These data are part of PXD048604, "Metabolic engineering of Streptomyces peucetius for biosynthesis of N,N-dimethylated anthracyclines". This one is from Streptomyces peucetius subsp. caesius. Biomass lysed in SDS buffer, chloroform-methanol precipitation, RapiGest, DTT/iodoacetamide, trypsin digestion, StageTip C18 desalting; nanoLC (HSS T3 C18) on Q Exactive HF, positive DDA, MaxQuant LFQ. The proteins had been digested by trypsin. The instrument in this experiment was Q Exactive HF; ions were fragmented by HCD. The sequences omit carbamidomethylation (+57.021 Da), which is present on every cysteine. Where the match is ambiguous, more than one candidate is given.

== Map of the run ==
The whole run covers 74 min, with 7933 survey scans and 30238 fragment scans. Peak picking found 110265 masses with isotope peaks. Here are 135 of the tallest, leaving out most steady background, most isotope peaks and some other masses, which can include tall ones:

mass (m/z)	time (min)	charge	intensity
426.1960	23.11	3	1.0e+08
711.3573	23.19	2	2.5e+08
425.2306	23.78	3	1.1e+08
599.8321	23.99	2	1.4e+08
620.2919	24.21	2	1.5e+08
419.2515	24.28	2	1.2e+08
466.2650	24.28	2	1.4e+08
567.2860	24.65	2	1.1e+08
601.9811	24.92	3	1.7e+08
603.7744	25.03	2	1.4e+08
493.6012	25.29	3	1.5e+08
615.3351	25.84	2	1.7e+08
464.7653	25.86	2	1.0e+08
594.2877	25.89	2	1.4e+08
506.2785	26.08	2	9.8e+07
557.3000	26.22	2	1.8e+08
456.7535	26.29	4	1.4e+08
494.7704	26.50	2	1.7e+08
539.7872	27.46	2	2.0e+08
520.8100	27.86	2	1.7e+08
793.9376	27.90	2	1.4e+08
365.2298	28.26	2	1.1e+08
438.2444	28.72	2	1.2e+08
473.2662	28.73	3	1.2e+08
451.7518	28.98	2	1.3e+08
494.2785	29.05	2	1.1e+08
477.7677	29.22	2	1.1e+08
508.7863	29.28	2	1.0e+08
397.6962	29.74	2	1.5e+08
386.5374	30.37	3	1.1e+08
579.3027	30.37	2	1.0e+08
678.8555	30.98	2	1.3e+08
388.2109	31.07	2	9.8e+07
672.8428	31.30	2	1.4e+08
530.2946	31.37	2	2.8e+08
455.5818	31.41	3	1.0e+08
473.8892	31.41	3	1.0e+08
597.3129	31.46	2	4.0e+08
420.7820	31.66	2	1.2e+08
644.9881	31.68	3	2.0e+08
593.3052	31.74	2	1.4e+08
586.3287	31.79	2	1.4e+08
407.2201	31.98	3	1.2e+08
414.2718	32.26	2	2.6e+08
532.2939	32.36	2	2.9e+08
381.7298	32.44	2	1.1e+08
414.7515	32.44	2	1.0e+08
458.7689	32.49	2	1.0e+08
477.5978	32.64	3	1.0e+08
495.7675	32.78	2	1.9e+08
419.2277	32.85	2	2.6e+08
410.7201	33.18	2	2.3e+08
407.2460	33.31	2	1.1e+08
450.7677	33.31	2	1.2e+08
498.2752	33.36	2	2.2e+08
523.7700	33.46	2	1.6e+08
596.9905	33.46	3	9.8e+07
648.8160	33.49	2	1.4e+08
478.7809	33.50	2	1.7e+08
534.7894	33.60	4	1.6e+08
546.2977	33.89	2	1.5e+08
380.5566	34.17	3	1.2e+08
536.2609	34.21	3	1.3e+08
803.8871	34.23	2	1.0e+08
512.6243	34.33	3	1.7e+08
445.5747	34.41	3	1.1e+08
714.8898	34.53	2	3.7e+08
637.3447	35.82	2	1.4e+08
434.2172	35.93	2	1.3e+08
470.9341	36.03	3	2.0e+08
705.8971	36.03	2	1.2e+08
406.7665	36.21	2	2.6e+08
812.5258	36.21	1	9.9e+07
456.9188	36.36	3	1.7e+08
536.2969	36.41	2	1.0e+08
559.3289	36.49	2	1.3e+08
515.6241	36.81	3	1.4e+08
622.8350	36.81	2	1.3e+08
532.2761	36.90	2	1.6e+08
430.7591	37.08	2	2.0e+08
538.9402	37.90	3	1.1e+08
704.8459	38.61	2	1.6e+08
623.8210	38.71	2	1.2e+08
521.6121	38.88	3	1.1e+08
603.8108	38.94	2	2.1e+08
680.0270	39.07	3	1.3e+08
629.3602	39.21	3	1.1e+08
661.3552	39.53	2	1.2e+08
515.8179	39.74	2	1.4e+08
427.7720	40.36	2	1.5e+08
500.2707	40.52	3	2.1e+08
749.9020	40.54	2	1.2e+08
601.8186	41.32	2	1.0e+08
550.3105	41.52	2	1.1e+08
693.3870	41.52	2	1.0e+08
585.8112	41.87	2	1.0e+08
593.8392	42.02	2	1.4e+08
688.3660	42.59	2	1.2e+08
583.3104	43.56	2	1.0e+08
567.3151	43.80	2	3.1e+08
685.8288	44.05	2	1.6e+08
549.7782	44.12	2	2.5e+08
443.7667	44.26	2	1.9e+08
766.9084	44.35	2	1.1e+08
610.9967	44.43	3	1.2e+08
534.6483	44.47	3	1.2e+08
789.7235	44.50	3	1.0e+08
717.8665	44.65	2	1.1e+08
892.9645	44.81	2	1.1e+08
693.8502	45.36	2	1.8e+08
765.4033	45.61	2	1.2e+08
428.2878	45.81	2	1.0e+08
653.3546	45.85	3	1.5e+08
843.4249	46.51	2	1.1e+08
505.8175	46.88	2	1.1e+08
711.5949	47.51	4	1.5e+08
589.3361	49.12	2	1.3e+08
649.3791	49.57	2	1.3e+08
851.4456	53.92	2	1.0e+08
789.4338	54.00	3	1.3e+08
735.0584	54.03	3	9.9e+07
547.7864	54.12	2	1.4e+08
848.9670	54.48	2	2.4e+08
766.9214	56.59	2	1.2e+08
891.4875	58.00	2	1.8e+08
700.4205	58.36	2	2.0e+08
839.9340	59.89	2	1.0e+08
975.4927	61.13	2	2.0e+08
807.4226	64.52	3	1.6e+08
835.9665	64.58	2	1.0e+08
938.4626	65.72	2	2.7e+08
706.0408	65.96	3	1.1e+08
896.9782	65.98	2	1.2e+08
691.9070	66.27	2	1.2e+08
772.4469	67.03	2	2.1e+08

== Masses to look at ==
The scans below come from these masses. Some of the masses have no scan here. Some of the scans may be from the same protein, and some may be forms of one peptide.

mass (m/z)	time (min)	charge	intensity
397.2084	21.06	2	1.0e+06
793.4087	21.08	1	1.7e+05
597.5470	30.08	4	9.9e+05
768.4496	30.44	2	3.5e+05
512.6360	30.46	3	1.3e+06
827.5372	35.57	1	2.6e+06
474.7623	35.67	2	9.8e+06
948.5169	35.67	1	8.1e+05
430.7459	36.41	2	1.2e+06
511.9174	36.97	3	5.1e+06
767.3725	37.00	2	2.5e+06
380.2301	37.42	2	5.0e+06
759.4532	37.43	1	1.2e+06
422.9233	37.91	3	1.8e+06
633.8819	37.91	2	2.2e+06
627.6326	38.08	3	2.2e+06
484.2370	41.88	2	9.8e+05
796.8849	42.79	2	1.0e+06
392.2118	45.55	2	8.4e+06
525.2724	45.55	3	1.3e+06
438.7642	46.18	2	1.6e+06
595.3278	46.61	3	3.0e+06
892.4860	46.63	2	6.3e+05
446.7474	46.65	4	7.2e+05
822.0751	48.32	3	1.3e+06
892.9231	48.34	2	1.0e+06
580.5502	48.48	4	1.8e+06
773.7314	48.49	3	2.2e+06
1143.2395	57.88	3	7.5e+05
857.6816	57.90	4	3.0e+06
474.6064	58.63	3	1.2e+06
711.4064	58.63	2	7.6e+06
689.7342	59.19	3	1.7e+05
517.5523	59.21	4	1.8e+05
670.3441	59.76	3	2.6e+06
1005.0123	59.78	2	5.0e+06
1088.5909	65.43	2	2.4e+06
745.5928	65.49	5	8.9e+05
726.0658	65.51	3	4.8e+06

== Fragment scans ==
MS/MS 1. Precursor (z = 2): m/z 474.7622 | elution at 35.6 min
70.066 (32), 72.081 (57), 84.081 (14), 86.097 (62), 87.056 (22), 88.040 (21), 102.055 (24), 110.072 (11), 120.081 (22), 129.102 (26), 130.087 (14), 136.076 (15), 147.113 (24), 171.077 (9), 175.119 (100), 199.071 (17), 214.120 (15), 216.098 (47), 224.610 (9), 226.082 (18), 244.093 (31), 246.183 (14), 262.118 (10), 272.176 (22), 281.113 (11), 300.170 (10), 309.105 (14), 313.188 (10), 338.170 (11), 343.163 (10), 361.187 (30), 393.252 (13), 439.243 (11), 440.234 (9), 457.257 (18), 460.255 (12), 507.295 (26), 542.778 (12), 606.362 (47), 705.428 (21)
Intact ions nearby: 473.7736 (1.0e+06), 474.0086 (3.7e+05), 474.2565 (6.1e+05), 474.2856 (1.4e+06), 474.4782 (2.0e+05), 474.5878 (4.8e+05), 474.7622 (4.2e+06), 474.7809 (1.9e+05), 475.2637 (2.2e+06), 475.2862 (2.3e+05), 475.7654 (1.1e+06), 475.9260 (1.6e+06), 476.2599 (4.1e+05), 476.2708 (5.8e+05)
Proposed peptides:
  NEVVNFVK (confident, 99%)
From: Methionine--tRNA ligase (metG, A0ABY6I8N3)
Peak assignments:
- Imm-V, 72.081
- Imm-K-NH3, 84.081
- a_1, 87.056
- Imm-E, 102.055
- Imm-F, 120.081
- y_1-H2O, 129.102
- y_1-NH3, 130.087
- y_1, 147.113
- internal VN, 214.120
- a_2, 216.098
- b_2-H2O, 226.082
- b_2, 244.093
- y_2, 246.183
- internal NF, 262.118
- internal VVN, 313.188
- b_3, 343.163
- internal VNF, 361.187
- y_3, 393.252
- internal VVNF, 460.255
- y_4, 507.295
- y_5, 606.362
- y_6, 705.428

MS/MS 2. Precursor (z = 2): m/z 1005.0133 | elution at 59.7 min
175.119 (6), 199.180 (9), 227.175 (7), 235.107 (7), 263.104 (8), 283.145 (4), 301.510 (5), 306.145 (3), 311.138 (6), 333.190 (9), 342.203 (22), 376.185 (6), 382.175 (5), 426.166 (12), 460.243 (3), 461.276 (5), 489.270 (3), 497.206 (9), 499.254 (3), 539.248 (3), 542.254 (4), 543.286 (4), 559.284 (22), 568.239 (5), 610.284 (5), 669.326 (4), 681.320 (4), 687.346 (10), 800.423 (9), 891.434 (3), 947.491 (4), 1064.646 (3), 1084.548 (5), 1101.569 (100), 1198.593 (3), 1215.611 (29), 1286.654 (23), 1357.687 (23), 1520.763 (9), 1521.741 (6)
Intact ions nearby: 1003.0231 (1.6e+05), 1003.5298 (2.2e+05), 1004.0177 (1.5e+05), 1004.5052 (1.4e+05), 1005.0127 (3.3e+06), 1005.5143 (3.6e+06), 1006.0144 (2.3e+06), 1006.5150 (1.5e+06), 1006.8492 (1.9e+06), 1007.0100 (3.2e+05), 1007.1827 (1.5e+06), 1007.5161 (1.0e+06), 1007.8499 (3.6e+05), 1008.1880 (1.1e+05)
Proposed peptides:
  LLDFYAANPGFIQPESAR (confident, 99%)
From: Methionine--tRNA ligase (metG, A0ABY6I8N3)
Peak assignments:
- y_1, 175.119
- a_2, 199.180
- b_2, 227.175
- internal YA, 235.107
- internal DF, 263.104
- internal FY-CO, 283.145
- internal YAA, 306.145
- internal FY, 311.138
- y_3, 333.190
- b_3, 342.203
- internal LDF, 376.185
- internal FYA, 382.175
- internal DFY, 426.166
- a_4, 461.276
- b_4, 489.270
- internal DFYA, 497.206
- internal LDFY, 539.248
- y_5-NH3, 542.254
- y_5, 559.284
- y_6-H2O, 669.326
- y_6, 687.346
- y_7, 800.423
- b_8-NH3, 891.434
- y_8, 947.491
- y_10-NH3, 1084.548
- y_10, 1101.569
- y_11-NH3, 1198.593
- y_11, 1215.611
- y_12, 1286.654
- y_13, 1357.687
- y_14, 1520.763

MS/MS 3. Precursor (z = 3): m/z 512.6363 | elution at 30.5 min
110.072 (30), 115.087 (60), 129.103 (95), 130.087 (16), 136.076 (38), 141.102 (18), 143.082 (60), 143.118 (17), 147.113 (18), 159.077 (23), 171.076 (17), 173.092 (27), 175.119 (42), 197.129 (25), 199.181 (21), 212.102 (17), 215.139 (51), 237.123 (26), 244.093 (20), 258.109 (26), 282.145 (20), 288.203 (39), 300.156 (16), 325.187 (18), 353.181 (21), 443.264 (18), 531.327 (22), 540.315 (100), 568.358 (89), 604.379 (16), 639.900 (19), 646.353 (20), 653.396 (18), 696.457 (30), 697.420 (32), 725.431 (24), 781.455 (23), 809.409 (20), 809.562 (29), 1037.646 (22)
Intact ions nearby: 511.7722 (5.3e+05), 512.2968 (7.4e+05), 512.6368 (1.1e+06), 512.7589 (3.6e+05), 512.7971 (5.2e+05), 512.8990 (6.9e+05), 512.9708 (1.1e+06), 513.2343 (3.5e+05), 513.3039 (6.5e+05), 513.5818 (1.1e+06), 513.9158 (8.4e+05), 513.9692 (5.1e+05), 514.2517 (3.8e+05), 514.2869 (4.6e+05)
Proposed peptides:
  AADAGIEVLKPAKPR (confident, 99%)
Peak assignments:
- a_2, 115.087
- b_2, 143.082
- y_1, 175.119
- internal DAG, 244.093
- b_3, 258.109
- internal GIE-H2O, 282.145
- internal GIE, 300.156
- y_5, 568.358
- y_11++, 604.379
- y_12++, 639.900
- y_6, 696.457
- y_13++, 697.420
- y_9, 1037.646

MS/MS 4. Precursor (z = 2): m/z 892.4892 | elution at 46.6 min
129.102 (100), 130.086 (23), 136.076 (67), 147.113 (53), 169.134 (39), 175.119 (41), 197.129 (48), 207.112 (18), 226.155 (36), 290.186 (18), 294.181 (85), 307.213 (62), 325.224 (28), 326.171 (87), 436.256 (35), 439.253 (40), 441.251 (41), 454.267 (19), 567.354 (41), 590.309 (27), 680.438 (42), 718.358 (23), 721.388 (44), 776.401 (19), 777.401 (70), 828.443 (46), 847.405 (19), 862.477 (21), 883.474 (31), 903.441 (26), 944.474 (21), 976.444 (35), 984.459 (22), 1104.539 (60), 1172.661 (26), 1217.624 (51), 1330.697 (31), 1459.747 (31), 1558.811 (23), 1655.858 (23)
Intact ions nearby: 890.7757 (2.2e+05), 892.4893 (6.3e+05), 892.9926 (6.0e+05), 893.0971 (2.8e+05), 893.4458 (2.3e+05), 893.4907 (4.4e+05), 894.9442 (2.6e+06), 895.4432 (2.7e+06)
Proposed peptides:
  KPVEILKEENYFFK (confident, 99%)
From: Methionine--tRNA ligase (metG, A0ABY6I8N3)
Peak assignments:
- y_1-H2O, 129.102
- y_1-NH3, 130.086
- Imm-Y, 136.076
- y_1, 147.113
- internal PV-CO, 169.134
- internal PV, 197.129
- b_2, 226.155
- y_2, 294.181
- b_3-H2O, 307.213
- b_3, 325.224
- internal PVE, 326.171
- b_4-H2O, 436.256
- internal PVEI, 439.253
- y_3, 441.251
- b_4, 454.267
- b_5, 567.354
- b_6, 680.438
- y_5, 718.358
- y_13++, 828.443
- y_6, 847.405
- p-H2O++, 883.474
- y_7, 976.444
- y_8, 1104.539
- y_9, 1217.624
- y_10, 1330.697
- y_11, 1459.747
- y_12, 1558.811
- y_13, 1655.858

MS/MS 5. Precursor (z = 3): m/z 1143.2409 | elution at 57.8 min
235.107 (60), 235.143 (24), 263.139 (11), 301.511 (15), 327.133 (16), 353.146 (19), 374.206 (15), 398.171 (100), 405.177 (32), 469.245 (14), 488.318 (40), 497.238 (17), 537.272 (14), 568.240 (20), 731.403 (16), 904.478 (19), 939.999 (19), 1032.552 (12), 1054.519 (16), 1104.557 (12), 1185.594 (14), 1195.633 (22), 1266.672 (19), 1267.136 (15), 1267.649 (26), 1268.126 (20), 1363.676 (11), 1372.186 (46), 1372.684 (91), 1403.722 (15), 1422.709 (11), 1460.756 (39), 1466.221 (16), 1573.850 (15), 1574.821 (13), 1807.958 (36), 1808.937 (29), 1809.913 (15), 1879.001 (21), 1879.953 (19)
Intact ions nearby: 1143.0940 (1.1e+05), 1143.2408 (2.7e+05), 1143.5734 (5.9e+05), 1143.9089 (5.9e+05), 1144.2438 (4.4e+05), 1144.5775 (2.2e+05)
Proposed peptides:
  AYYVSTPIYYVNDAPHLGHAYTTVAGDVLTR (confident, 99%)
From: Methionine--tRNA ligase (metG, A0ABY6I8N3)
Peak assignments:
- b_2, 235.107
- internal YV-CO, 235.143
- internal YV, 263.139
- internal YY, 327.133
- internal PIY, 374.206
- b_3, 398.171
- a_4, 469.245
- y_4, 488.318
- b_4, 497.238
- internal PIYY, 537.272
- y_7, 731.403
- y_17++, 904.478
- y_18++, 939.999
- y_10, 1032.552
- y_20++, 1054.519
- y_22++, 1185.594
- y_11, 1195.633
- y_12, 1266.672
- y_23++, 1267.136
- y_23++ M+1, 1267.649
- y_25-NH3++, 1363.676
- y_25++, 1372.186
- y_25++ M+1, 1372.684
- y_13, 1403.722
- y_26++, 1422.709
- y_14, 1460.756
- y_27++, 1466.221
- y_15, 1573.850
- y_17, 1807.958
- y_18, 1879.001

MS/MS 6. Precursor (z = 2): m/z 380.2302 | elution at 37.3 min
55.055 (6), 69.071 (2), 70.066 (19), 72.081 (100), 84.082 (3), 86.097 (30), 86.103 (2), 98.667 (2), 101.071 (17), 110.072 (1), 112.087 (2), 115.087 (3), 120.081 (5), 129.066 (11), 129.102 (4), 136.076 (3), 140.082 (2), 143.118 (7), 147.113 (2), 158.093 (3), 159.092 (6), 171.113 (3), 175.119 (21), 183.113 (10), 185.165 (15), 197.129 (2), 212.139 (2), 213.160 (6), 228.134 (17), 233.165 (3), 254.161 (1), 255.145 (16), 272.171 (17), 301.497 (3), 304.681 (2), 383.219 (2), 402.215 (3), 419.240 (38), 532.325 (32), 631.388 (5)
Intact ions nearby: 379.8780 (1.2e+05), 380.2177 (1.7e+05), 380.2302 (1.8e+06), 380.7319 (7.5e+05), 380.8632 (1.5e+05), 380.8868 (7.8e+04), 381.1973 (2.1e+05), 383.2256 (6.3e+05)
Proposed peptides:
  GAVLFPR (confident, 99%)
From: Methionine--tRNA ligase (metG, A0ABY6I8N3)
Peak assignments:
- Imm-P, 70.066
- Imm-V, 72.081
- Imm-L/I, 86.097
- a_2, 101.071
- Imm-R-NH3, 112.087
- Imm-F, 120.081
- b_2, 129.066
- internal AV-CO, 143.118
- y_1-NH3, 158.093
- internal AV, 171.113
- y_1, 175.119
- internal VL-CO, 185.165
- internal VL, 213.160
- b_3, 228.134
- y_2-H2O, 254.161
- y_2-NH3, 255.145
- y_2, 272.171
- y_3-NH3, 402.215
- y_3, 419.240
- y_4, 532.325
- y_5, 631.388

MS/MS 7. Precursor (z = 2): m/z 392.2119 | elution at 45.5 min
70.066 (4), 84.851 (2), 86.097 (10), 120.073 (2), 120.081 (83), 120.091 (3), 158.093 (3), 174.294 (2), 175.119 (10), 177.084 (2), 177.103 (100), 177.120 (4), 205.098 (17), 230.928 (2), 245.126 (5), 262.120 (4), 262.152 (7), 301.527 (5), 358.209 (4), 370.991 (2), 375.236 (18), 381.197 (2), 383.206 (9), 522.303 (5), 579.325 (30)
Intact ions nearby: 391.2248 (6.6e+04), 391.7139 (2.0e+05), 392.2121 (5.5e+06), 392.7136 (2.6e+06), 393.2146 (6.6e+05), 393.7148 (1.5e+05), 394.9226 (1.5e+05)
Proposed peptides:
  GFGFLSR (confident, 99%)
Peak assignments:
- Imm-L/I, 86.097
- Imm-F, 120.081
- y_1-NH3, 158.093
- y_1, 175.119
- a_2, 177.103
- b_2, 205.098
- y_2-NH3, 245.126
- b_3, 262.120
- y_2, 262.152
- y_3-NH3, 358.209
- y_3, 375.236
- p-H2O++, 383.206
- y_4, 522.303
- y_5, 579.325

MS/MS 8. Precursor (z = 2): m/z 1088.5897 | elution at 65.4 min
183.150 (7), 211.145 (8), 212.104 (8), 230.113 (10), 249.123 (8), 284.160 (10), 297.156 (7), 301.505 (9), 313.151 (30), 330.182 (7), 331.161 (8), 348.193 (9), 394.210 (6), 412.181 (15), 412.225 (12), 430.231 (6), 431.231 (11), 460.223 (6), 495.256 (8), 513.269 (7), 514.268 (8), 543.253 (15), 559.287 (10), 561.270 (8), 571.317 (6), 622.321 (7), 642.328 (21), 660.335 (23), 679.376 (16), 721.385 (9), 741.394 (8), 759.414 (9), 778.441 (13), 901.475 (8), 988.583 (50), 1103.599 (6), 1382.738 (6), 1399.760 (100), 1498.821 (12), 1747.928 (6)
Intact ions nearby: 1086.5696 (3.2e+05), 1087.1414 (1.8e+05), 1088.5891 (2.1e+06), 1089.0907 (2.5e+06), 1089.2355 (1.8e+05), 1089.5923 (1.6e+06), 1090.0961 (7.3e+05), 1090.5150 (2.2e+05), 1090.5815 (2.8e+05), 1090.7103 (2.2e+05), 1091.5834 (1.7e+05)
Proposed peptides:
  TGATVTFVPAQDPIVNFLGTK (fairly confident, 90%)
From: ABC transporter substrate-binding protein (OGH68_13550, A0ABY6I6D0)
Peak assignments:
- internal PI-CO, 183.150
- internal PI, 211.145
- b_3-H2O, 212.104
- b_3, 230.113
- internal TF, 249.123
- internal PAQ, 297.156
- b_4-H2O, 313.151
- internal VTF-H2O, 330.182
- b_4, 331.161
- internal VTF, 348.193
- internal PAQD, 412.181
- b_5-H2O, 412.225
- b_5, 430.231
- b_6-H2O, 513.269
- internal PAQDPI, 622.321
- b_7-H2O, 660.335
- y_6, 679.376
- y_14-NH3++, 741.394
- b_8-H2O, 759.414
- y_7, 778.441
- y_9, 988.583
- y_10, 1103.599
- y_13-NH3, 1382.738
- y_13, 1399.760
- y_14, 1498.821

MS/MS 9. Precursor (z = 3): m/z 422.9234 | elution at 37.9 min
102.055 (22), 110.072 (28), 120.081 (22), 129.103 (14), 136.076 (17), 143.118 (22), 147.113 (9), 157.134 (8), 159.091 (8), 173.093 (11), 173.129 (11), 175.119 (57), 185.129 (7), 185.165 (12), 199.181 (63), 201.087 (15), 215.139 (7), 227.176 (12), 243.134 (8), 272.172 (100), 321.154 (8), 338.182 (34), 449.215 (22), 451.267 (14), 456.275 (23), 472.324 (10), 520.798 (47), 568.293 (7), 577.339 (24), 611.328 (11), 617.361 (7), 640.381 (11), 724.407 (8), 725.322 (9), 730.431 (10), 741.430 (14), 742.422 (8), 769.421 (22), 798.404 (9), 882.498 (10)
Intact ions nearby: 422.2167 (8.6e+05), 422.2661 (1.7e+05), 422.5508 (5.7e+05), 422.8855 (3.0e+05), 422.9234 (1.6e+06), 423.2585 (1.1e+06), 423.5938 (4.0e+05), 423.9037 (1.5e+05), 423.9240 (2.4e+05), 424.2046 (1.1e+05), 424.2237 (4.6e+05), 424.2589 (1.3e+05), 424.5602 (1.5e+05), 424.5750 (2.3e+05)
Proposed peptides:
  LLEAVIAREPR (confident, 99%)
Peak assignments:
- Imm-E, 102.055
- internal IA-CO, 157.134
- internal EA-CO, 173.093
- y_1, 175.119
- internal IA, 185.129
- a_2, 199.181
- internal EA, 201.087
- internal LE-CO, 215.139
- b_2, 227.176
- internal LE, 243.134
- y_2, 272.172
- y_8++, 456.275
- y_9++, 520.798
- y_10++, 577.339
- y_5-NH3, 611.328
- y_6-NH3, 724.407
- y_6, 741.430

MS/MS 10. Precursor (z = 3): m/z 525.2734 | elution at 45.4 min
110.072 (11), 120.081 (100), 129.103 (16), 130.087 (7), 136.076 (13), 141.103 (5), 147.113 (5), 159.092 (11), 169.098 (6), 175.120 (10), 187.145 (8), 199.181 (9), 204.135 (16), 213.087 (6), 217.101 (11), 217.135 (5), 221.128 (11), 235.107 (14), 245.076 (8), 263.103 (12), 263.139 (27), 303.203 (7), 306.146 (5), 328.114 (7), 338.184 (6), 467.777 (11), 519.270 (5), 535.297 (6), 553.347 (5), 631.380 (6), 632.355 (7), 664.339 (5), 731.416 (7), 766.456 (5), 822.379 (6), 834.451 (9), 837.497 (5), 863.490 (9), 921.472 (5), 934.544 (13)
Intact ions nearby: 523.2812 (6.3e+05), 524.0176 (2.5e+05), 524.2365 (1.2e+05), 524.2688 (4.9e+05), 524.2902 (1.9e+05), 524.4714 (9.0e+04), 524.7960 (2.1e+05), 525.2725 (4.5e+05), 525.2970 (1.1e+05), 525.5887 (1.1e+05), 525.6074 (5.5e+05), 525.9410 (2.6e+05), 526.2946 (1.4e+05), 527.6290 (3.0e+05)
Proposed peptides:
  FDETFPANVHLVGK (confident, 99%)
From: Methionine--tRNA ligase (metG, A0ABY6I8N3)
Peak assignments:
- Imm-H, 110.072
- Imm-F, 120.081
- y_1-H2O, 129.103
- y_1-NH3, 130.087
- internal PA-CO, 141.103
- y_1, 147.113
- internal PA, 169.098
- y_2, 204.135
- a_2, 235.107
- internal DE, 245.076
- b_2, 263.103
- y_3, 303.203
- y_9++, 467.777
- p-H2O+++, 519.270
- y_5, 553.347
- internal PANVHL, 632.355
- y_7, 766.456
- y_8, 837.497
- y_9, 934.544

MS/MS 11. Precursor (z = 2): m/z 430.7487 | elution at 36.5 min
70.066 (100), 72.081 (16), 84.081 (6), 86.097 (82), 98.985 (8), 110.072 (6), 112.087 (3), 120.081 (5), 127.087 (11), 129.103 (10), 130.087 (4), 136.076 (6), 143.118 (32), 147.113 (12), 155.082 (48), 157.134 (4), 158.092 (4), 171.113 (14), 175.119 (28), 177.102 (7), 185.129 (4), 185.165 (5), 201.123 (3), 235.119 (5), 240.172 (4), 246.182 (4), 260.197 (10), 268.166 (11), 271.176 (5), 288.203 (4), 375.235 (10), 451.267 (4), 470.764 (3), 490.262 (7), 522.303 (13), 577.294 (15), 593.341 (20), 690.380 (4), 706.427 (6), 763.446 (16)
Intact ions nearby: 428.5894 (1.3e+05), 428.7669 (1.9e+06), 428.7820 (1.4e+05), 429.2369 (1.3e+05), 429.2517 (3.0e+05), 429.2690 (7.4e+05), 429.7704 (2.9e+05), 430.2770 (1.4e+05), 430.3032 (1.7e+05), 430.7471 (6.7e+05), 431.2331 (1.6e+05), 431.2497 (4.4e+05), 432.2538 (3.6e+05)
Proposed peptides: not identified

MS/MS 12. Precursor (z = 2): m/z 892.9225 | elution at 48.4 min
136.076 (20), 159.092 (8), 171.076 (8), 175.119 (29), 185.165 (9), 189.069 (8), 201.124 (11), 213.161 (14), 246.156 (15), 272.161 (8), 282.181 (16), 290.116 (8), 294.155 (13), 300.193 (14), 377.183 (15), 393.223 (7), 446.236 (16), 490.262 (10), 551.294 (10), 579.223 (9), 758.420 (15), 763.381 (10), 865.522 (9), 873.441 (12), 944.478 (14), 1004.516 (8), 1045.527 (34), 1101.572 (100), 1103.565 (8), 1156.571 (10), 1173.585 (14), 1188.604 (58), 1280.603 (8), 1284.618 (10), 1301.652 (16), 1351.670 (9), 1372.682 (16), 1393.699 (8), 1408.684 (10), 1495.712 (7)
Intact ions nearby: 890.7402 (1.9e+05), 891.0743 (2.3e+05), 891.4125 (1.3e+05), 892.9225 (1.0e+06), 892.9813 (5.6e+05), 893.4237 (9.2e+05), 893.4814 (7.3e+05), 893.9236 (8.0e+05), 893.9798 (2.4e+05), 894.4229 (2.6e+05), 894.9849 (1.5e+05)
Proposed peptides:
  GMTSGYSPIGACIISDR (confident, 99%)
Peak assignments:
- Imm-Y, 136.076
- y_1, 175.119
- b_2, 189.069
- internal IS, 201.124
- b_3, 290.116
- y_3, 377.183
- y_4, 490.262
- y_10++, 551.294
- b_6-H2O, 579.223
- y_6, 763.381
- y_8-H2O, 873.441
- y_9, 1004.516
- y_10, 1101.572
- y_11, 1188.604
- y_12, 1351.670
- b_14, 1408.684
- b_15, 1495.712
Probable second peptide in the scan: VLSLAQQTADQAIAEAR [z=2] - b_2 213.161, y_2 246.156, b_3 300.193, y_4 446.236, y_7 758.420, y_9 944.478, y_10 1045.527, y_11 1173.585, y_12 1301.652, y_13 1372.682

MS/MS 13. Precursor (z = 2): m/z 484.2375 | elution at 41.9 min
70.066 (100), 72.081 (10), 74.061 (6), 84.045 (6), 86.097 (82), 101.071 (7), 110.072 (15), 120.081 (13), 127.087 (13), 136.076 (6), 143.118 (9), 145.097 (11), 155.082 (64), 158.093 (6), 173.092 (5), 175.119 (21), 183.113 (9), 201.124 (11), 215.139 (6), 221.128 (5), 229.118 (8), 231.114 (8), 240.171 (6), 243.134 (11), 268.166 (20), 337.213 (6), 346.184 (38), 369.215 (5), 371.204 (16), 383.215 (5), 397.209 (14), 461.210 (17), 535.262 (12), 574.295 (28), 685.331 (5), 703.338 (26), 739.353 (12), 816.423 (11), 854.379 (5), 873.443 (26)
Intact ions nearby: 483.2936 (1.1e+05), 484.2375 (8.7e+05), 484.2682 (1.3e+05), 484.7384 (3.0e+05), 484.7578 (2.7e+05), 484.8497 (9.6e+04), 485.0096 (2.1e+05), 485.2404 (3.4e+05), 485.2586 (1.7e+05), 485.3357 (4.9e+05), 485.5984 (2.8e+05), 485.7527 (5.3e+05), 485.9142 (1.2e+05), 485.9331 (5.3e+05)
Proposed peptides:
  LDGFSSWR (confident, 99%)
From: Protein kinase family protein (OGH68_18570, A0ABY6I8F3)
Peak assignments:
- Imm-L/I, 86.097
- Imm-F, 120.081
- y_1-NH3, 158.093
- y_1, 175.119
- a_2, 201.124
- b_2, 229.118
- y_4, 535.262
- y_6, 739.353
- y_7, 854.379

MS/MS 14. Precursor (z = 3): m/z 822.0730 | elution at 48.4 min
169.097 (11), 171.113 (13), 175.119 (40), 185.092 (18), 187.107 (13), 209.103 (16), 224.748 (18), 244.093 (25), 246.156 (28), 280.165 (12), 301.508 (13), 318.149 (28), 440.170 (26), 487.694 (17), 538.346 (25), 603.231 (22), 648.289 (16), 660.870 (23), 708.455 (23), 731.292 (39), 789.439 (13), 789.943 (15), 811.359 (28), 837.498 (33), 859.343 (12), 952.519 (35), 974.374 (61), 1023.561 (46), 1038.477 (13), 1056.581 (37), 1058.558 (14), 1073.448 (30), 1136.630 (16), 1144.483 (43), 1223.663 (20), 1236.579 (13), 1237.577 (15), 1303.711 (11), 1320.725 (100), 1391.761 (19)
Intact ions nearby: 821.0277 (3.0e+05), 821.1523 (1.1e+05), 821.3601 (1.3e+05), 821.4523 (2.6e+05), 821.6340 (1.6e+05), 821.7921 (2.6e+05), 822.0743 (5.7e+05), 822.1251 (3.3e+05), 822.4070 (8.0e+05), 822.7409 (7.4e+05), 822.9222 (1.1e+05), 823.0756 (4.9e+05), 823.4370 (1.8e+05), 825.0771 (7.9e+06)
Proposed peptides:
  HAACYQQDVAPSLADEGIHLIR (confident, 99%)
Peak assignments:
- internal AP, 169.097
- internal VA, 171.113
- y_1, 175.119
- internal PS, 185.092
- b_2, 209.103
- internal QD, 244.093
- b_4, 440.170
- b_8++, 487.694
- y_4, 538.346
- b_5, 603.231
- y_12++, 660.870
- y_6, 708.455
- b_6, 731.292
- y_7, 837.498
- b_7, 859.343
- y_8, 952.519
- b_8, 974.374
- y_9, 1023.561
- b_9, 1073.448
- y_10, 1136.630
- b_10, 1144.483
- y_11, 1223.663
- y_12-NH3, 1303.711
- y_12, 1320.725
- y_13, 1391.761

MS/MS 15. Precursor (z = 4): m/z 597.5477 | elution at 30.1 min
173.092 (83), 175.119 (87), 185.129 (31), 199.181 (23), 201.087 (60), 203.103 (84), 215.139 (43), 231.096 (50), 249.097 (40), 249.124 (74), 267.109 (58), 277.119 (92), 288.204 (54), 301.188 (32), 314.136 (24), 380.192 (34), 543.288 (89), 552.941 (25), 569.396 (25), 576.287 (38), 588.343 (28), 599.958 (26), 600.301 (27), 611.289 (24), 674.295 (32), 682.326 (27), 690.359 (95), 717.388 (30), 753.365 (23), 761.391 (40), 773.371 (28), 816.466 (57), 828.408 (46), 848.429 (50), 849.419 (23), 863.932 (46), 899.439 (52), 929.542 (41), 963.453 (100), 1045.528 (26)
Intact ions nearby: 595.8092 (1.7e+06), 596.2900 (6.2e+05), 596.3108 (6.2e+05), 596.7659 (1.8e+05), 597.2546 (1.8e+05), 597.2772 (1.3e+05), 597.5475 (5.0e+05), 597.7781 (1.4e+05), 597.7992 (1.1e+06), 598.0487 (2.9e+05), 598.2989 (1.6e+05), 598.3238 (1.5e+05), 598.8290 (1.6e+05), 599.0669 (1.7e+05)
Proposed peptides:
  AEFELAAGGGRPAN[Deamidated]GSKDQSAAGPK (leaning, 80%)
Peak assignments:
- a_2, 173.092
- b_2, 201.087
- y_3, 301.188
- y_19+++, 576.287
- y_8, 773.371
- y_18++, 828.408
- y_19++, 863.932
- y_20++, 899.439
- y_11, 1045.528

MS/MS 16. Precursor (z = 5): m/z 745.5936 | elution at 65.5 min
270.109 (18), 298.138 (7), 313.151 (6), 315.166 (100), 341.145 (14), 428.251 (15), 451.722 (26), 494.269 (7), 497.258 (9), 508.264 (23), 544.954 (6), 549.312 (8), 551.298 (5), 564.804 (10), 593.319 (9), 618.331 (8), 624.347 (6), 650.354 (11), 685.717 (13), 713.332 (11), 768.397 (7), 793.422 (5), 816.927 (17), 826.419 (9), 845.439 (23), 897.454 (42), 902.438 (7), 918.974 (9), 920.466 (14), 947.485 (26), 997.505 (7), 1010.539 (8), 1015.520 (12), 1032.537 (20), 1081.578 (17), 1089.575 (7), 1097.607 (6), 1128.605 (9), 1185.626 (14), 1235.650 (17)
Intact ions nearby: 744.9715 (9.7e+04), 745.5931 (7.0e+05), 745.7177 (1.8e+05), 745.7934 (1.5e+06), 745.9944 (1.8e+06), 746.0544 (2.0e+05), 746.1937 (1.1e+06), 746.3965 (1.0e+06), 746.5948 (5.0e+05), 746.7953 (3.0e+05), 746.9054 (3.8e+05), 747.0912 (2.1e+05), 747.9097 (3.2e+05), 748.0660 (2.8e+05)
Proposed peptides: unassigned

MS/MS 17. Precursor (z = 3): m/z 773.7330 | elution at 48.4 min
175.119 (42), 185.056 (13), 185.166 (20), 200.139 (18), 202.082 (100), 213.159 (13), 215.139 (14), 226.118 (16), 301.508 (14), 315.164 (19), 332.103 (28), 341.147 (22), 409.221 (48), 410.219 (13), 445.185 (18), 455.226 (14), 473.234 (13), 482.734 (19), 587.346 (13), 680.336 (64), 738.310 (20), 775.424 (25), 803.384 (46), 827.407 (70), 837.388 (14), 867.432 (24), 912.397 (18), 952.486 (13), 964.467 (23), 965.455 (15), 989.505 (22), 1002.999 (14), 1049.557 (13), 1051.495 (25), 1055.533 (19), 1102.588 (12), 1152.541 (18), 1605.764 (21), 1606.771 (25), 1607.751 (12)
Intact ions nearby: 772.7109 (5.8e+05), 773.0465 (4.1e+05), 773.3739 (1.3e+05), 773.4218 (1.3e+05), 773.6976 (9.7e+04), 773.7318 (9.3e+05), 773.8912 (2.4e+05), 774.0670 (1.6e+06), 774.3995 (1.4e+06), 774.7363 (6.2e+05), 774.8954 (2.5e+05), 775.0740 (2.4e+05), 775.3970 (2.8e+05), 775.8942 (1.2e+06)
Proposed peptides:
  SNLTGIKPQDLTSHFGVDAYR (confident, 99%)
From: Methionine--tRNA ligase (metG, A0ABY6I8N3)
Peak assignments:
- y_1, 175.119
- b_2-NH3, 185.056
- b_2, 202.082
- internal LT, 215.139
- internal PQ, 226.118
- b_3, 315.164
- internal PQD, 341.147
- y_3, 409.221
- b_5-H2O, 455.226
- b_5, 473.234
- y_8++, 482.734
- y_6, 680.336
- y_14++, 803.384
- y_7, 827.407
- y_15++, 867.432
- y_17++, 952.486
- y_8, 964.467
- y_18++, 1002.999
- y_9, 1051.495
- y_10, 1152.541
- y_14, 1605.764
- y_14 M+1, 1606.771

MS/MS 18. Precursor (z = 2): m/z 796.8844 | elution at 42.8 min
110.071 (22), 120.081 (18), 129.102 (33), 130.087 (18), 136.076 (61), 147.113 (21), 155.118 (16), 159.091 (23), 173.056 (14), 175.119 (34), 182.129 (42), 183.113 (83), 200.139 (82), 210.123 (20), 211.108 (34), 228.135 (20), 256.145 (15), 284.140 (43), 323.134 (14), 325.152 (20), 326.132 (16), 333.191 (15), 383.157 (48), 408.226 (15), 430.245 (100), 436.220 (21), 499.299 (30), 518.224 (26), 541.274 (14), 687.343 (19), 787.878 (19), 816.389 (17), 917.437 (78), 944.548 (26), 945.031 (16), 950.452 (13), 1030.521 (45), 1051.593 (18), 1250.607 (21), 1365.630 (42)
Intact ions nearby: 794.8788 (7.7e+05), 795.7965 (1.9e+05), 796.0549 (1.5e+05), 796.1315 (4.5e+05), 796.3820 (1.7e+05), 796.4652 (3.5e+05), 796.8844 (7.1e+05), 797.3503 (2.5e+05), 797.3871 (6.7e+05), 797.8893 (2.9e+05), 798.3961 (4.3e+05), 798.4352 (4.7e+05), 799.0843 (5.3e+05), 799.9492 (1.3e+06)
Proposed peptides:
  QVN[Deamidated]GYITEQEPWK (confident, 99%)
From: Methionine--tRNA ligase (metG, A0ABY6I8N3)
Peak assignments:
- y_1-H2O, 129.102
- y_1-NH3, 130.087
- Imm-Y, 136.076
- y_1, 147.113
- Imm-W, 159.091
- internal N[Deamidated]G, 173.056
- a_2, 200.139
- b_2-H2O, 210.123
- b_2-NH3, 211.108
- b_2, 228.135
- internal PW-CO, 256.145
- internal PW, 284.140
- b_3-H2O, 325.152
- b_3-NH3, 326.132
- y_2, 333.191
- b_4-NH3, 383.157
- y_3, 430.245
- y_4-H2O, 541.274
- y_5, 687.343
- p-H2O++, 787.878
- y_6, 816.389
- y_7, 917.437
- y_8, 1030.521
- y_10, 1250.607
- y_11, 1365.630

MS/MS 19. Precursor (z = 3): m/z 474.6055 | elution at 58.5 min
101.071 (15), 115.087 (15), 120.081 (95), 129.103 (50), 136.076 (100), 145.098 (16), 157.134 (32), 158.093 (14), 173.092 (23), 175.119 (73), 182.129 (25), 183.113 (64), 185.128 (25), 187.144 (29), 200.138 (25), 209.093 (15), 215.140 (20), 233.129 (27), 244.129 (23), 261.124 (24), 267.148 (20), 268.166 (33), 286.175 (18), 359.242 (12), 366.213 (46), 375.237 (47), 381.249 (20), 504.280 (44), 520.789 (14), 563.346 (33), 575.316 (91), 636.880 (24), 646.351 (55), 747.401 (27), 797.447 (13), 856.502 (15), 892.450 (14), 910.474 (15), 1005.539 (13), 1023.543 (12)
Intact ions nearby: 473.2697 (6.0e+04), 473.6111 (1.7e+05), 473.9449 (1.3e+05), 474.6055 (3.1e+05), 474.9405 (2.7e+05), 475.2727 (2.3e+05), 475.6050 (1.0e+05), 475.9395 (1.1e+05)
Proposed peptides:
  LATILYTAAESLR (confident, 99%)
From: Methionine--tRNA ligase (metG, A0ABY6I8N3)
Peak assignments:
- Imm-Y, 136.076
- internal AT-CO, 145.098
- a_2, 157.134
- y_1-NH3, 158.093
- internal AT, 173.092
- y_1, 175.119
- b_2, 185.128
- internal TI-CO, 187.144
- internal TI, 215.140
- y_4-NH3++, 244.129
- b_3-H2O, 268.166
- b_3, 286.175
- y_3, 375.237
- b_4-H2O, 381.249
- y_4, 504.280
- y_5, 575.316
- y_6, 646.351
- y_7, 747.401
- y_8-H2O, 892.450
- y_8, 910.474
- y_9-H2O, 1005.539
- y_9, 1023.543

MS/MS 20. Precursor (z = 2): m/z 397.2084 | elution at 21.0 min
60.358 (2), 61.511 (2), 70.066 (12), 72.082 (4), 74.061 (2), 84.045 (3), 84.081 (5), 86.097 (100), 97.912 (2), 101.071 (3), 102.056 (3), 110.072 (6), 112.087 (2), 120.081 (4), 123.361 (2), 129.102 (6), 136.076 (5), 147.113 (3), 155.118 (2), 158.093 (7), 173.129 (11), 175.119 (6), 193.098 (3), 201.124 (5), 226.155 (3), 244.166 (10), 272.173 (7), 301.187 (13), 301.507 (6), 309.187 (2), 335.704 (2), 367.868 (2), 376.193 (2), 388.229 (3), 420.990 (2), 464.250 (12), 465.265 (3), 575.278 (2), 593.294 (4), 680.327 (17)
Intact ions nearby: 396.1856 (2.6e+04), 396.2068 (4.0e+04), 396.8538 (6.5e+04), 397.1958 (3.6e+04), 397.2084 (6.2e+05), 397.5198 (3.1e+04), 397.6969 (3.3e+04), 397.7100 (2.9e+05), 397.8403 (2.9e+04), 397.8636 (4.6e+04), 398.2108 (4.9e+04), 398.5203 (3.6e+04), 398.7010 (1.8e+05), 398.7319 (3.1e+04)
Proposed peptides:
  LSEYGPK (confident, 99%)
From: Methionine--tRNA ligase (metG, A0ABY6I8N3)
Peak assignments:
- Imm-P, 70.066
- Imm-E-H2O, 84.045
- Imm-K-NH3, 84.081
- Imm-L/I, 86.097
- Imm-E, 102.056
- y_1-H2O, 129.102
- Imm-Y, 136.076
- y_1, 147.113
- a_2, 173.129
- b_2, 201.124
- y_2-H2O, 226.155
- y_2, 244.166
- y_3, 301.187
- y_4, 464.250
- y_5-H2O, 575.278
- y_5, 593.294
- y_6, 680.327

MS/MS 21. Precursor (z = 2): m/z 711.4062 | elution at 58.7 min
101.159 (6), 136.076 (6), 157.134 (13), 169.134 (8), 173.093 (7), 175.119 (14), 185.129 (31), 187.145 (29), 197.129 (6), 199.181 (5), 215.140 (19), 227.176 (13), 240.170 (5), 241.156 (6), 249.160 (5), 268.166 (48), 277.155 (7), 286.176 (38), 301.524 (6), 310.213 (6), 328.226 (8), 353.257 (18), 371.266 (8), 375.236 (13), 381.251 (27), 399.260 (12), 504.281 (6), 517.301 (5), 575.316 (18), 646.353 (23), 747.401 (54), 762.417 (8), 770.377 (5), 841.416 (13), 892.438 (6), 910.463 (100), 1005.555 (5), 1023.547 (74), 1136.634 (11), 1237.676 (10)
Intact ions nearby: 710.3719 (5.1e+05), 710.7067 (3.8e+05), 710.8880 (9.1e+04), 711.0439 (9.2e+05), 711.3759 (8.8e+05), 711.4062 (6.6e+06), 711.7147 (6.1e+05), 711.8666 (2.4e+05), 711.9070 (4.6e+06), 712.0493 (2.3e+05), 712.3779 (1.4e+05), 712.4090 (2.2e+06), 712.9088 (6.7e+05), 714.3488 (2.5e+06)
The same neutral mass as scan 19, in a different charge state and at about the same time. The peaks in common include that scan's y_1, y_3, y_4, y_5, y_6, y_7, y_8 and y_9.
Proposed peptides:
  LATILYTAAESLR (confident, 99%)
From: Methionine--tRNA ligase (metG, A0ABY6I8N3)
Peak assignments:
- Imm-Y, 136.076
- a_2, 157.134
- internal AT, 173.093
- y_1, 175.119
- b_2, 185.129
- internal TI-CO, 187.145
- internal TI-H2O, 197.129
- internal IL-CO, 199.181
- internal TI, 215.140
- internal IL, 227.176
- internal LY-CO, 249.160
- b_3-H2O, 268.166
- internal LY, 277.155
- b_3, 286.176
- internal TIL-H2O, 310.213
- internal TIL, 328.226
- a_4, 371.266
- y_3, 375.236
- b_4-H2O, 381.251
- b_4, 399.260
- y_4, 504.281
- y_5, 575.316
- y_6, 646.353
- y_7, 747.401
- y_8, 910.463
- y_9, 1023.547
- y_10, 1136.634
- y_11, 1237.676

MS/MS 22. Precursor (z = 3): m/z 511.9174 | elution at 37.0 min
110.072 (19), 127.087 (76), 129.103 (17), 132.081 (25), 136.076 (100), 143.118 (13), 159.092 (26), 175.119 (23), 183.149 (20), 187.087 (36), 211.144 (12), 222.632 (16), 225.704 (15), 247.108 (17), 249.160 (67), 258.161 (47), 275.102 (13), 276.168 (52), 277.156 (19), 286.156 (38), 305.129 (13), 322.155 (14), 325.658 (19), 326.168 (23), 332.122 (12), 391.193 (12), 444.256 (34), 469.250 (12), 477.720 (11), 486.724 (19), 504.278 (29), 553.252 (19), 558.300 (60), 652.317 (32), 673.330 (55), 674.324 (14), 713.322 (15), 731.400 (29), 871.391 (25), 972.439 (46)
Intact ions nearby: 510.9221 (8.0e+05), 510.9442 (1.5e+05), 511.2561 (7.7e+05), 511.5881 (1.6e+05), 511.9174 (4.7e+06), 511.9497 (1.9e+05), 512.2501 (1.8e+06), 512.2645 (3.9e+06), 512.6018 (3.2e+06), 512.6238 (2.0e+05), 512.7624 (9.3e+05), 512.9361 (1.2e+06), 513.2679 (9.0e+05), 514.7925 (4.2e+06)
Proposed peptides:
  VWYLTGTDEHGQK (fairly confident, 90%)
From: Methionine--tRNA ligase (metG, A0ABY6I8N3)
Peak assignments:
- Imm-H, 110.072
- y_1-H2O, 129.103
- Imm-Y, 136.076
- Imm-W, 159.092
- a_2, 258.161
- b_2, 286.156
- y_4, 469.250
- y_9-H2O++, 477.720
- y_9++, 486.724
- y_6, 713.322
- y_8, 871.391
- y_9, 972.439

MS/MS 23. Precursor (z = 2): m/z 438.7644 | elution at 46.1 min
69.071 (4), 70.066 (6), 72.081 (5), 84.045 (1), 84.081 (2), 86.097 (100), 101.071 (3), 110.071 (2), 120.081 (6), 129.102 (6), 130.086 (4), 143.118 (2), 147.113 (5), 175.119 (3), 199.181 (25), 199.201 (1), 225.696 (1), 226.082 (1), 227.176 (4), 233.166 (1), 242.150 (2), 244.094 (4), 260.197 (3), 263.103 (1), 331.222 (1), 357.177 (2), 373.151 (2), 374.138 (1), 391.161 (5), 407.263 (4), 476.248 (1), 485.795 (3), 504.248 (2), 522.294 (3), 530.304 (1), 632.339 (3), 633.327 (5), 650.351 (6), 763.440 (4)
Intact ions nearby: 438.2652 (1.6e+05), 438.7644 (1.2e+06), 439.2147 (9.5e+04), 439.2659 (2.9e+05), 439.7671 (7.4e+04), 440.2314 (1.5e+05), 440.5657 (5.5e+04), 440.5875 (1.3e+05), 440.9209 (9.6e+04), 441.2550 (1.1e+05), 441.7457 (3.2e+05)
Proposed peptides:
  ILQDFLK (confident, 99%)
From: ABC transporter substrate-binding protein (OGH68_13550, A0ABY6I6D0)
Peak assignments:
- Imm-Q-NH3, 84.045
- Imm-K-NH3, 84.081
- Imm-L/I, 86.097
- Imm-Q, 101.071
- Imm-F, 120.081
- y_1-H2O, 129.102
- y_1-NH3, 130.086
- y_1, 147.113
- a_2, 199.181
- b_2, 227.176
- internal LQ, 242.150
- internal QD, 244.094
- y_2, 260.197
- internal DF, 263.103
- internal LQD, 357.177
- internal QDF, 391.161
- y_3, 407.263
- internal LQDF, 504.248
- y_4, 522.294
- y_5-H2O, 632.339
- y_5-NH3, 633.327
- y_5, 650.351
- y_6, 763.440

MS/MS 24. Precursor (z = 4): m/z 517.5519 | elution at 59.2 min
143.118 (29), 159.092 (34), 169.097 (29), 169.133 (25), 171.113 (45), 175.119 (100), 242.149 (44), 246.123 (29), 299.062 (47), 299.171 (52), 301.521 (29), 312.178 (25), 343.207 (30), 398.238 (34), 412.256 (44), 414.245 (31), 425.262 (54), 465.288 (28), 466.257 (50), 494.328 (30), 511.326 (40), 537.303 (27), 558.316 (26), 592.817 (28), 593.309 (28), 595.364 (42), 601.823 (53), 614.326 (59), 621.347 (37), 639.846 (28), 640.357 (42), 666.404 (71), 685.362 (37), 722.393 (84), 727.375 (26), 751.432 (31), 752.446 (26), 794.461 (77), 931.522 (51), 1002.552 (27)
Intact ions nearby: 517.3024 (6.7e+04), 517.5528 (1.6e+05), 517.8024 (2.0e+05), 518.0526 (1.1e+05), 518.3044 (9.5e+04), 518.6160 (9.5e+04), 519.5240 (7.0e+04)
Proposed peptides:
  IGLQVLGALEAAHQAGILHR (confident, 99%)
Peak assignments:
- a_2, 143.118
- b_2, 171.113
- y_1, 175.119
- internal LQ, 242.149
- internal GLQ, 299.171
- y_2, 312.178
- internal GLQV, 398.238
- b_4, 412.256
- y_3, 425.262
- b_5, 511.326
- y_10++, 537.303
- y_11-H2O++, 592.817
- y_11-NH3++, 593.309
- y_5, 595.364
- y_11++, 601.823
- y_6, 666.404
- y_14++, 722.393
- y_7, 794.461
- y_8, 931.522
- y_9, 1002.552
Probable second peptide in the scan: VPALIEQLAAEAPAR [z=3] - y_3 343.207, y_4 414.245, y_6 614.326, y_7 685.362, b_7 751.432

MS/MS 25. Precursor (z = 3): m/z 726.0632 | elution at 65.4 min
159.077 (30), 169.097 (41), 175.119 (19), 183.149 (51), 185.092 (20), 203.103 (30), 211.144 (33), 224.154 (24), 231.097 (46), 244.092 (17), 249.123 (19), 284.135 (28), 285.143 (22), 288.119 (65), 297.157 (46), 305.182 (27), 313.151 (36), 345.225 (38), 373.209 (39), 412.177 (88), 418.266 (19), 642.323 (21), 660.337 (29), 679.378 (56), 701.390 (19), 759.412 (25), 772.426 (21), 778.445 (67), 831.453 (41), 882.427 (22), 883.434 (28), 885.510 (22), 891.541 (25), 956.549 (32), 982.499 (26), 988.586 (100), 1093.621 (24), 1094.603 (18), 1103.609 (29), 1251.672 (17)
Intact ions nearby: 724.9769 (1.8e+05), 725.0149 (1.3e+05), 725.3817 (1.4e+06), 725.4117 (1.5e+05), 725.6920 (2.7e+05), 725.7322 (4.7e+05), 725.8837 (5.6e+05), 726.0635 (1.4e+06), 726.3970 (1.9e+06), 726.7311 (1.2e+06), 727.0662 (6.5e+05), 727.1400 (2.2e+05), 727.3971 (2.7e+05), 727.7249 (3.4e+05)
The same neutral mass as scan 8, in a different charge state and at about the same time. Shared peaks include that scan's y_6, y_7, y_9 and y_10.
Proposed peptides:
  TGATVTFVPAQDPIVNFLGTK (fairly confident, 90%)
From: ABC transporter substrate-binding protein (OGH68_13550, A0ABY6I6D0)
Peak assignments:
- b_2, 159.077
- internal PAQ, 297.157
- y_3, 305.182
- b_4-H2O, 313.151
- internal ATVT, 373.209
- y_4, 418.266
- b_7-H2O, 660.337
- y_6, 679.378
- b_8-H2O, 759.412
- y_7, 778.445
- y_8, 891.541
- y_9, 988.586
- y_10, 1103.609

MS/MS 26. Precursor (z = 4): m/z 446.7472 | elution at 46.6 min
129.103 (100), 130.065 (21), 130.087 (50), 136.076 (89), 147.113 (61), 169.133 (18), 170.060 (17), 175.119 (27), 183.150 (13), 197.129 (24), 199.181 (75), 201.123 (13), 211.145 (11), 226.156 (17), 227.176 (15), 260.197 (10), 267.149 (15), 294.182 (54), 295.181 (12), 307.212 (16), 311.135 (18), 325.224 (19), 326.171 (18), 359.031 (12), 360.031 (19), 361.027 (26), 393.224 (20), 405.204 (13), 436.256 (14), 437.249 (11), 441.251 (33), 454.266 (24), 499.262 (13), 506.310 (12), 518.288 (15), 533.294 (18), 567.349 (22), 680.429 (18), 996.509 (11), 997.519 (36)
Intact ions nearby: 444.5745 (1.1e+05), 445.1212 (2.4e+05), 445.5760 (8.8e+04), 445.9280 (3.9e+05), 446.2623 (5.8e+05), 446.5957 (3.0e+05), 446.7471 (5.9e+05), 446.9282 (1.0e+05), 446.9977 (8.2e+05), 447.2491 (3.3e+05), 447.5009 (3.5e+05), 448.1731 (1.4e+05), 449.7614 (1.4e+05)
Same neutral mass as scan 4, in a different charge state and at about the same time. The peaks in common include scan 4's b_2, b_3, b_4, b_5, b_6, y_1, y_2 and y_3.
Proposed peptides:
  KPVEILKEENYFFK (confident, 99%)
From: Methionine--tRNA ligase (metG, A0ABY6I8N3)
Peak assignments:
- y_1-H2O, 129.103
- y_1-NH3, 130.087
- Imm-Y, 136.076
- y_1, 147.113
- internal PV-CO, 169.133
- internal PV, 197.129
- internal IL-CO, 199.181
- b_2, 226.156
- internal IL, 227.176
- y_2, 294.182
- b_3-H2O, 307.212
- b_3, 325.224
- internal PVE, 326.171
- b_4-H2O, 436.256
- y_3, 441.251
- b_4, 454.266
- b_5, 567.349
- b_6, 680.429

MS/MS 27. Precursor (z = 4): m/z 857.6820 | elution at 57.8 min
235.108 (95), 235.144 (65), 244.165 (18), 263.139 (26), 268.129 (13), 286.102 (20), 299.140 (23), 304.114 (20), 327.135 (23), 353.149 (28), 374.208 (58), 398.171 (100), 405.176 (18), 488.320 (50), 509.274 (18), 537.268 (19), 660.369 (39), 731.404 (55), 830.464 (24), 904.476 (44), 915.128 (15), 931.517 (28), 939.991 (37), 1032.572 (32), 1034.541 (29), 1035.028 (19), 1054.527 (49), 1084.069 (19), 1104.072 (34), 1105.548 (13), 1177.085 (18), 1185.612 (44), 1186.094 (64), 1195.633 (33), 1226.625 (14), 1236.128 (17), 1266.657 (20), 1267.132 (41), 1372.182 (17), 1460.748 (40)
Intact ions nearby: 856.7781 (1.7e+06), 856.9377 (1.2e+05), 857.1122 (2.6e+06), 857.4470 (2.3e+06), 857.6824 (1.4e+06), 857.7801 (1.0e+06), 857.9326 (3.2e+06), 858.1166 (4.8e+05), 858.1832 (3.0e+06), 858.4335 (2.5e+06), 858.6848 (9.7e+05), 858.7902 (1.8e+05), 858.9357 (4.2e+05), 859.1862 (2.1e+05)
The same neutral mass as scan 5, at another charge and at about the same time. Shared peaks include that scan's y_12, y_14, y_17++, y_18++, y_20++, y_22++, y_23++ and y_25++.
Proposed peptides:
  AYYVSTPIYYVNDAPHLGHAYTTVAGDVLTR (confident, 99%)
From: Methionine--tRNA ligase (metG, A0ABY6I8N3)
Peak assignments:
- b_2, 235.108
- internal YV-CO, 235.144
- internal YV, 263.139
- internal YY-CO, 299.140
- internal YY, 327.135
- internal PIY, 374.208
- b_3, 398.171
- y_4, 488.320
- internal PIYY, 537.268
- y_6, 660.369
- y_7, 731.404
- y_8, 830.464
- y_17++, 904.476
- y_25+++, 915.128
- y_9, 931.517
- y_18++, 939.991
- y_10, 1032.572
- y_20++, 1054.527
- y_21++, 1104.072
- y_22-NH3++, 1177.085
- y_22++, 1185.612
- y_11, 1195.633
- y_12, 1266.657
- y_23++, 1267.132
- y_25++, 1372.182
- y_14, 1460.748

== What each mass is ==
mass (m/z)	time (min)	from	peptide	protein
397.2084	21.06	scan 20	LSEYGPK	metG
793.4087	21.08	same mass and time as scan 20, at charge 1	LSEYGPK	metG
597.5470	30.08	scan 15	AEFELAAGGGRPAN[Deamidated]GSKDQSAAGPK (uncertain)	-
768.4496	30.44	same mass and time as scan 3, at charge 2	AADAGIEVLKPAKPR	-
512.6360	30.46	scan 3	AADAGIEVLKPAKPR	-
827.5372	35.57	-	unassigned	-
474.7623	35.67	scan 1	NEVVNFVK	metG
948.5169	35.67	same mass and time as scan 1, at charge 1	NEVVNFVK	metG
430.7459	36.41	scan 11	unassigned	-
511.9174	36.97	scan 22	VWYLTGTDEHGQK	metG
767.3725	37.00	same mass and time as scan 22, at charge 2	VWYLTGTDEHGQK	metG
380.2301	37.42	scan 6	GAVLFPR	metG
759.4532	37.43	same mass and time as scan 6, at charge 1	GAVLFPR	metG
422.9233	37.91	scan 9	LLEAVIAREPR	-
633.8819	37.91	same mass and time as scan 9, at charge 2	LLEAVIAREPR	-
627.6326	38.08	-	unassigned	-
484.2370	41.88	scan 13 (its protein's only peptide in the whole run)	LDGFSSWR	Protein kinase family protein (A0ABY6I8F3) (rests on one peptide)
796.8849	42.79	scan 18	QVN[Deamidated]GYITEQEPWK	metG
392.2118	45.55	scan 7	GFGFLSR	-
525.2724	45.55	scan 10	FDETFPANVHLVGK	metG
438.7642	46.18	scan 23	ILQDFLK	ABC transporter substrate-binding protein (A0ABY6I6D0)
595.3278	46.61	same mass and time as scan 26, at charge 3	KPVEILKEENYFFK	metG
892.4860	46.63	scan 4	KPVEILKEENYFFK	metG
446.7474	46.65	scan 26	KPVEILKEENYFFK	metG
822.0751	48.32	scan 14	HAACYQQDVAPSLADEGIHLIR	-
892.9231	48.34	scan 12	GMTSGYSPIGACIISDR	-
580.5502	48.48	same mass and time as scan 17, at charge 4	SNLTGIKPQDLTSHFGVDAYR	metG
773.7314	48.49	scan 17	SNLTGIKPQDLTSHFGVDAYR	metG
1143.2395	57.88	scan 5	AYYVSTPIYYVNDAPHLGHAYTTVAGDVLTR	metG
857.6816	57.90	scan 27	AYYVSTPIYYVNDAPHLGHAYTTVAGDVLTR	metG
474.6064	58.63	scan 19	LATILYTAAESLR	metG
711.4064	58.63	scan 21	LATILYTAAESLR	metG
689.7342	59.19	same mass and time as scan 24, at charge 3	IGLQVLGALEAAHQAGILHR	-
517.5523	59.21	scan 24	IGLQVLGALEAAHQAGILHR	-
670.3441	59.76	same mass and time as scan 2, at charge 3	LLDFYAANPGFIQPESAR	metG
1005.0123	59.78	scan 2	LLDFYAANPGFIQPESAR	metG
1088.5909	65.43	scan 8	TGATVTFVPAQDPIVNFLGTK	ABC transporter substrate-binding protein (A0ABY6I6D0)
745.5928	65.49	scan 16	unassigned	-
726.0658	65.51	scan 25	TGATVTFVPAQDPIVNFLGTK	ABC transporter substrate-binding protein (A0ABY6I6D0)

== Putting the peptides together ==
- Scans 1, 2, 4, 5, 6, 10, 17, 18, 19, 20, 21, 22, 26 and 27: 11 peptides of Methionine--tRNA ligase (metG, A0ABY6I8N3). These scans cover residues 13-43, 52-64, 164-210, 260-273, 314-334, 432-444, 457-469 and 522-528 of its 535 residues.
- Scans 8, 23 and 25: 2 peptides of ABC transporter substrate-binding protein (OGH68_13550, A0ABY6I6D0). These scans cover residues 83-103 and 425-431 of its 453 residues.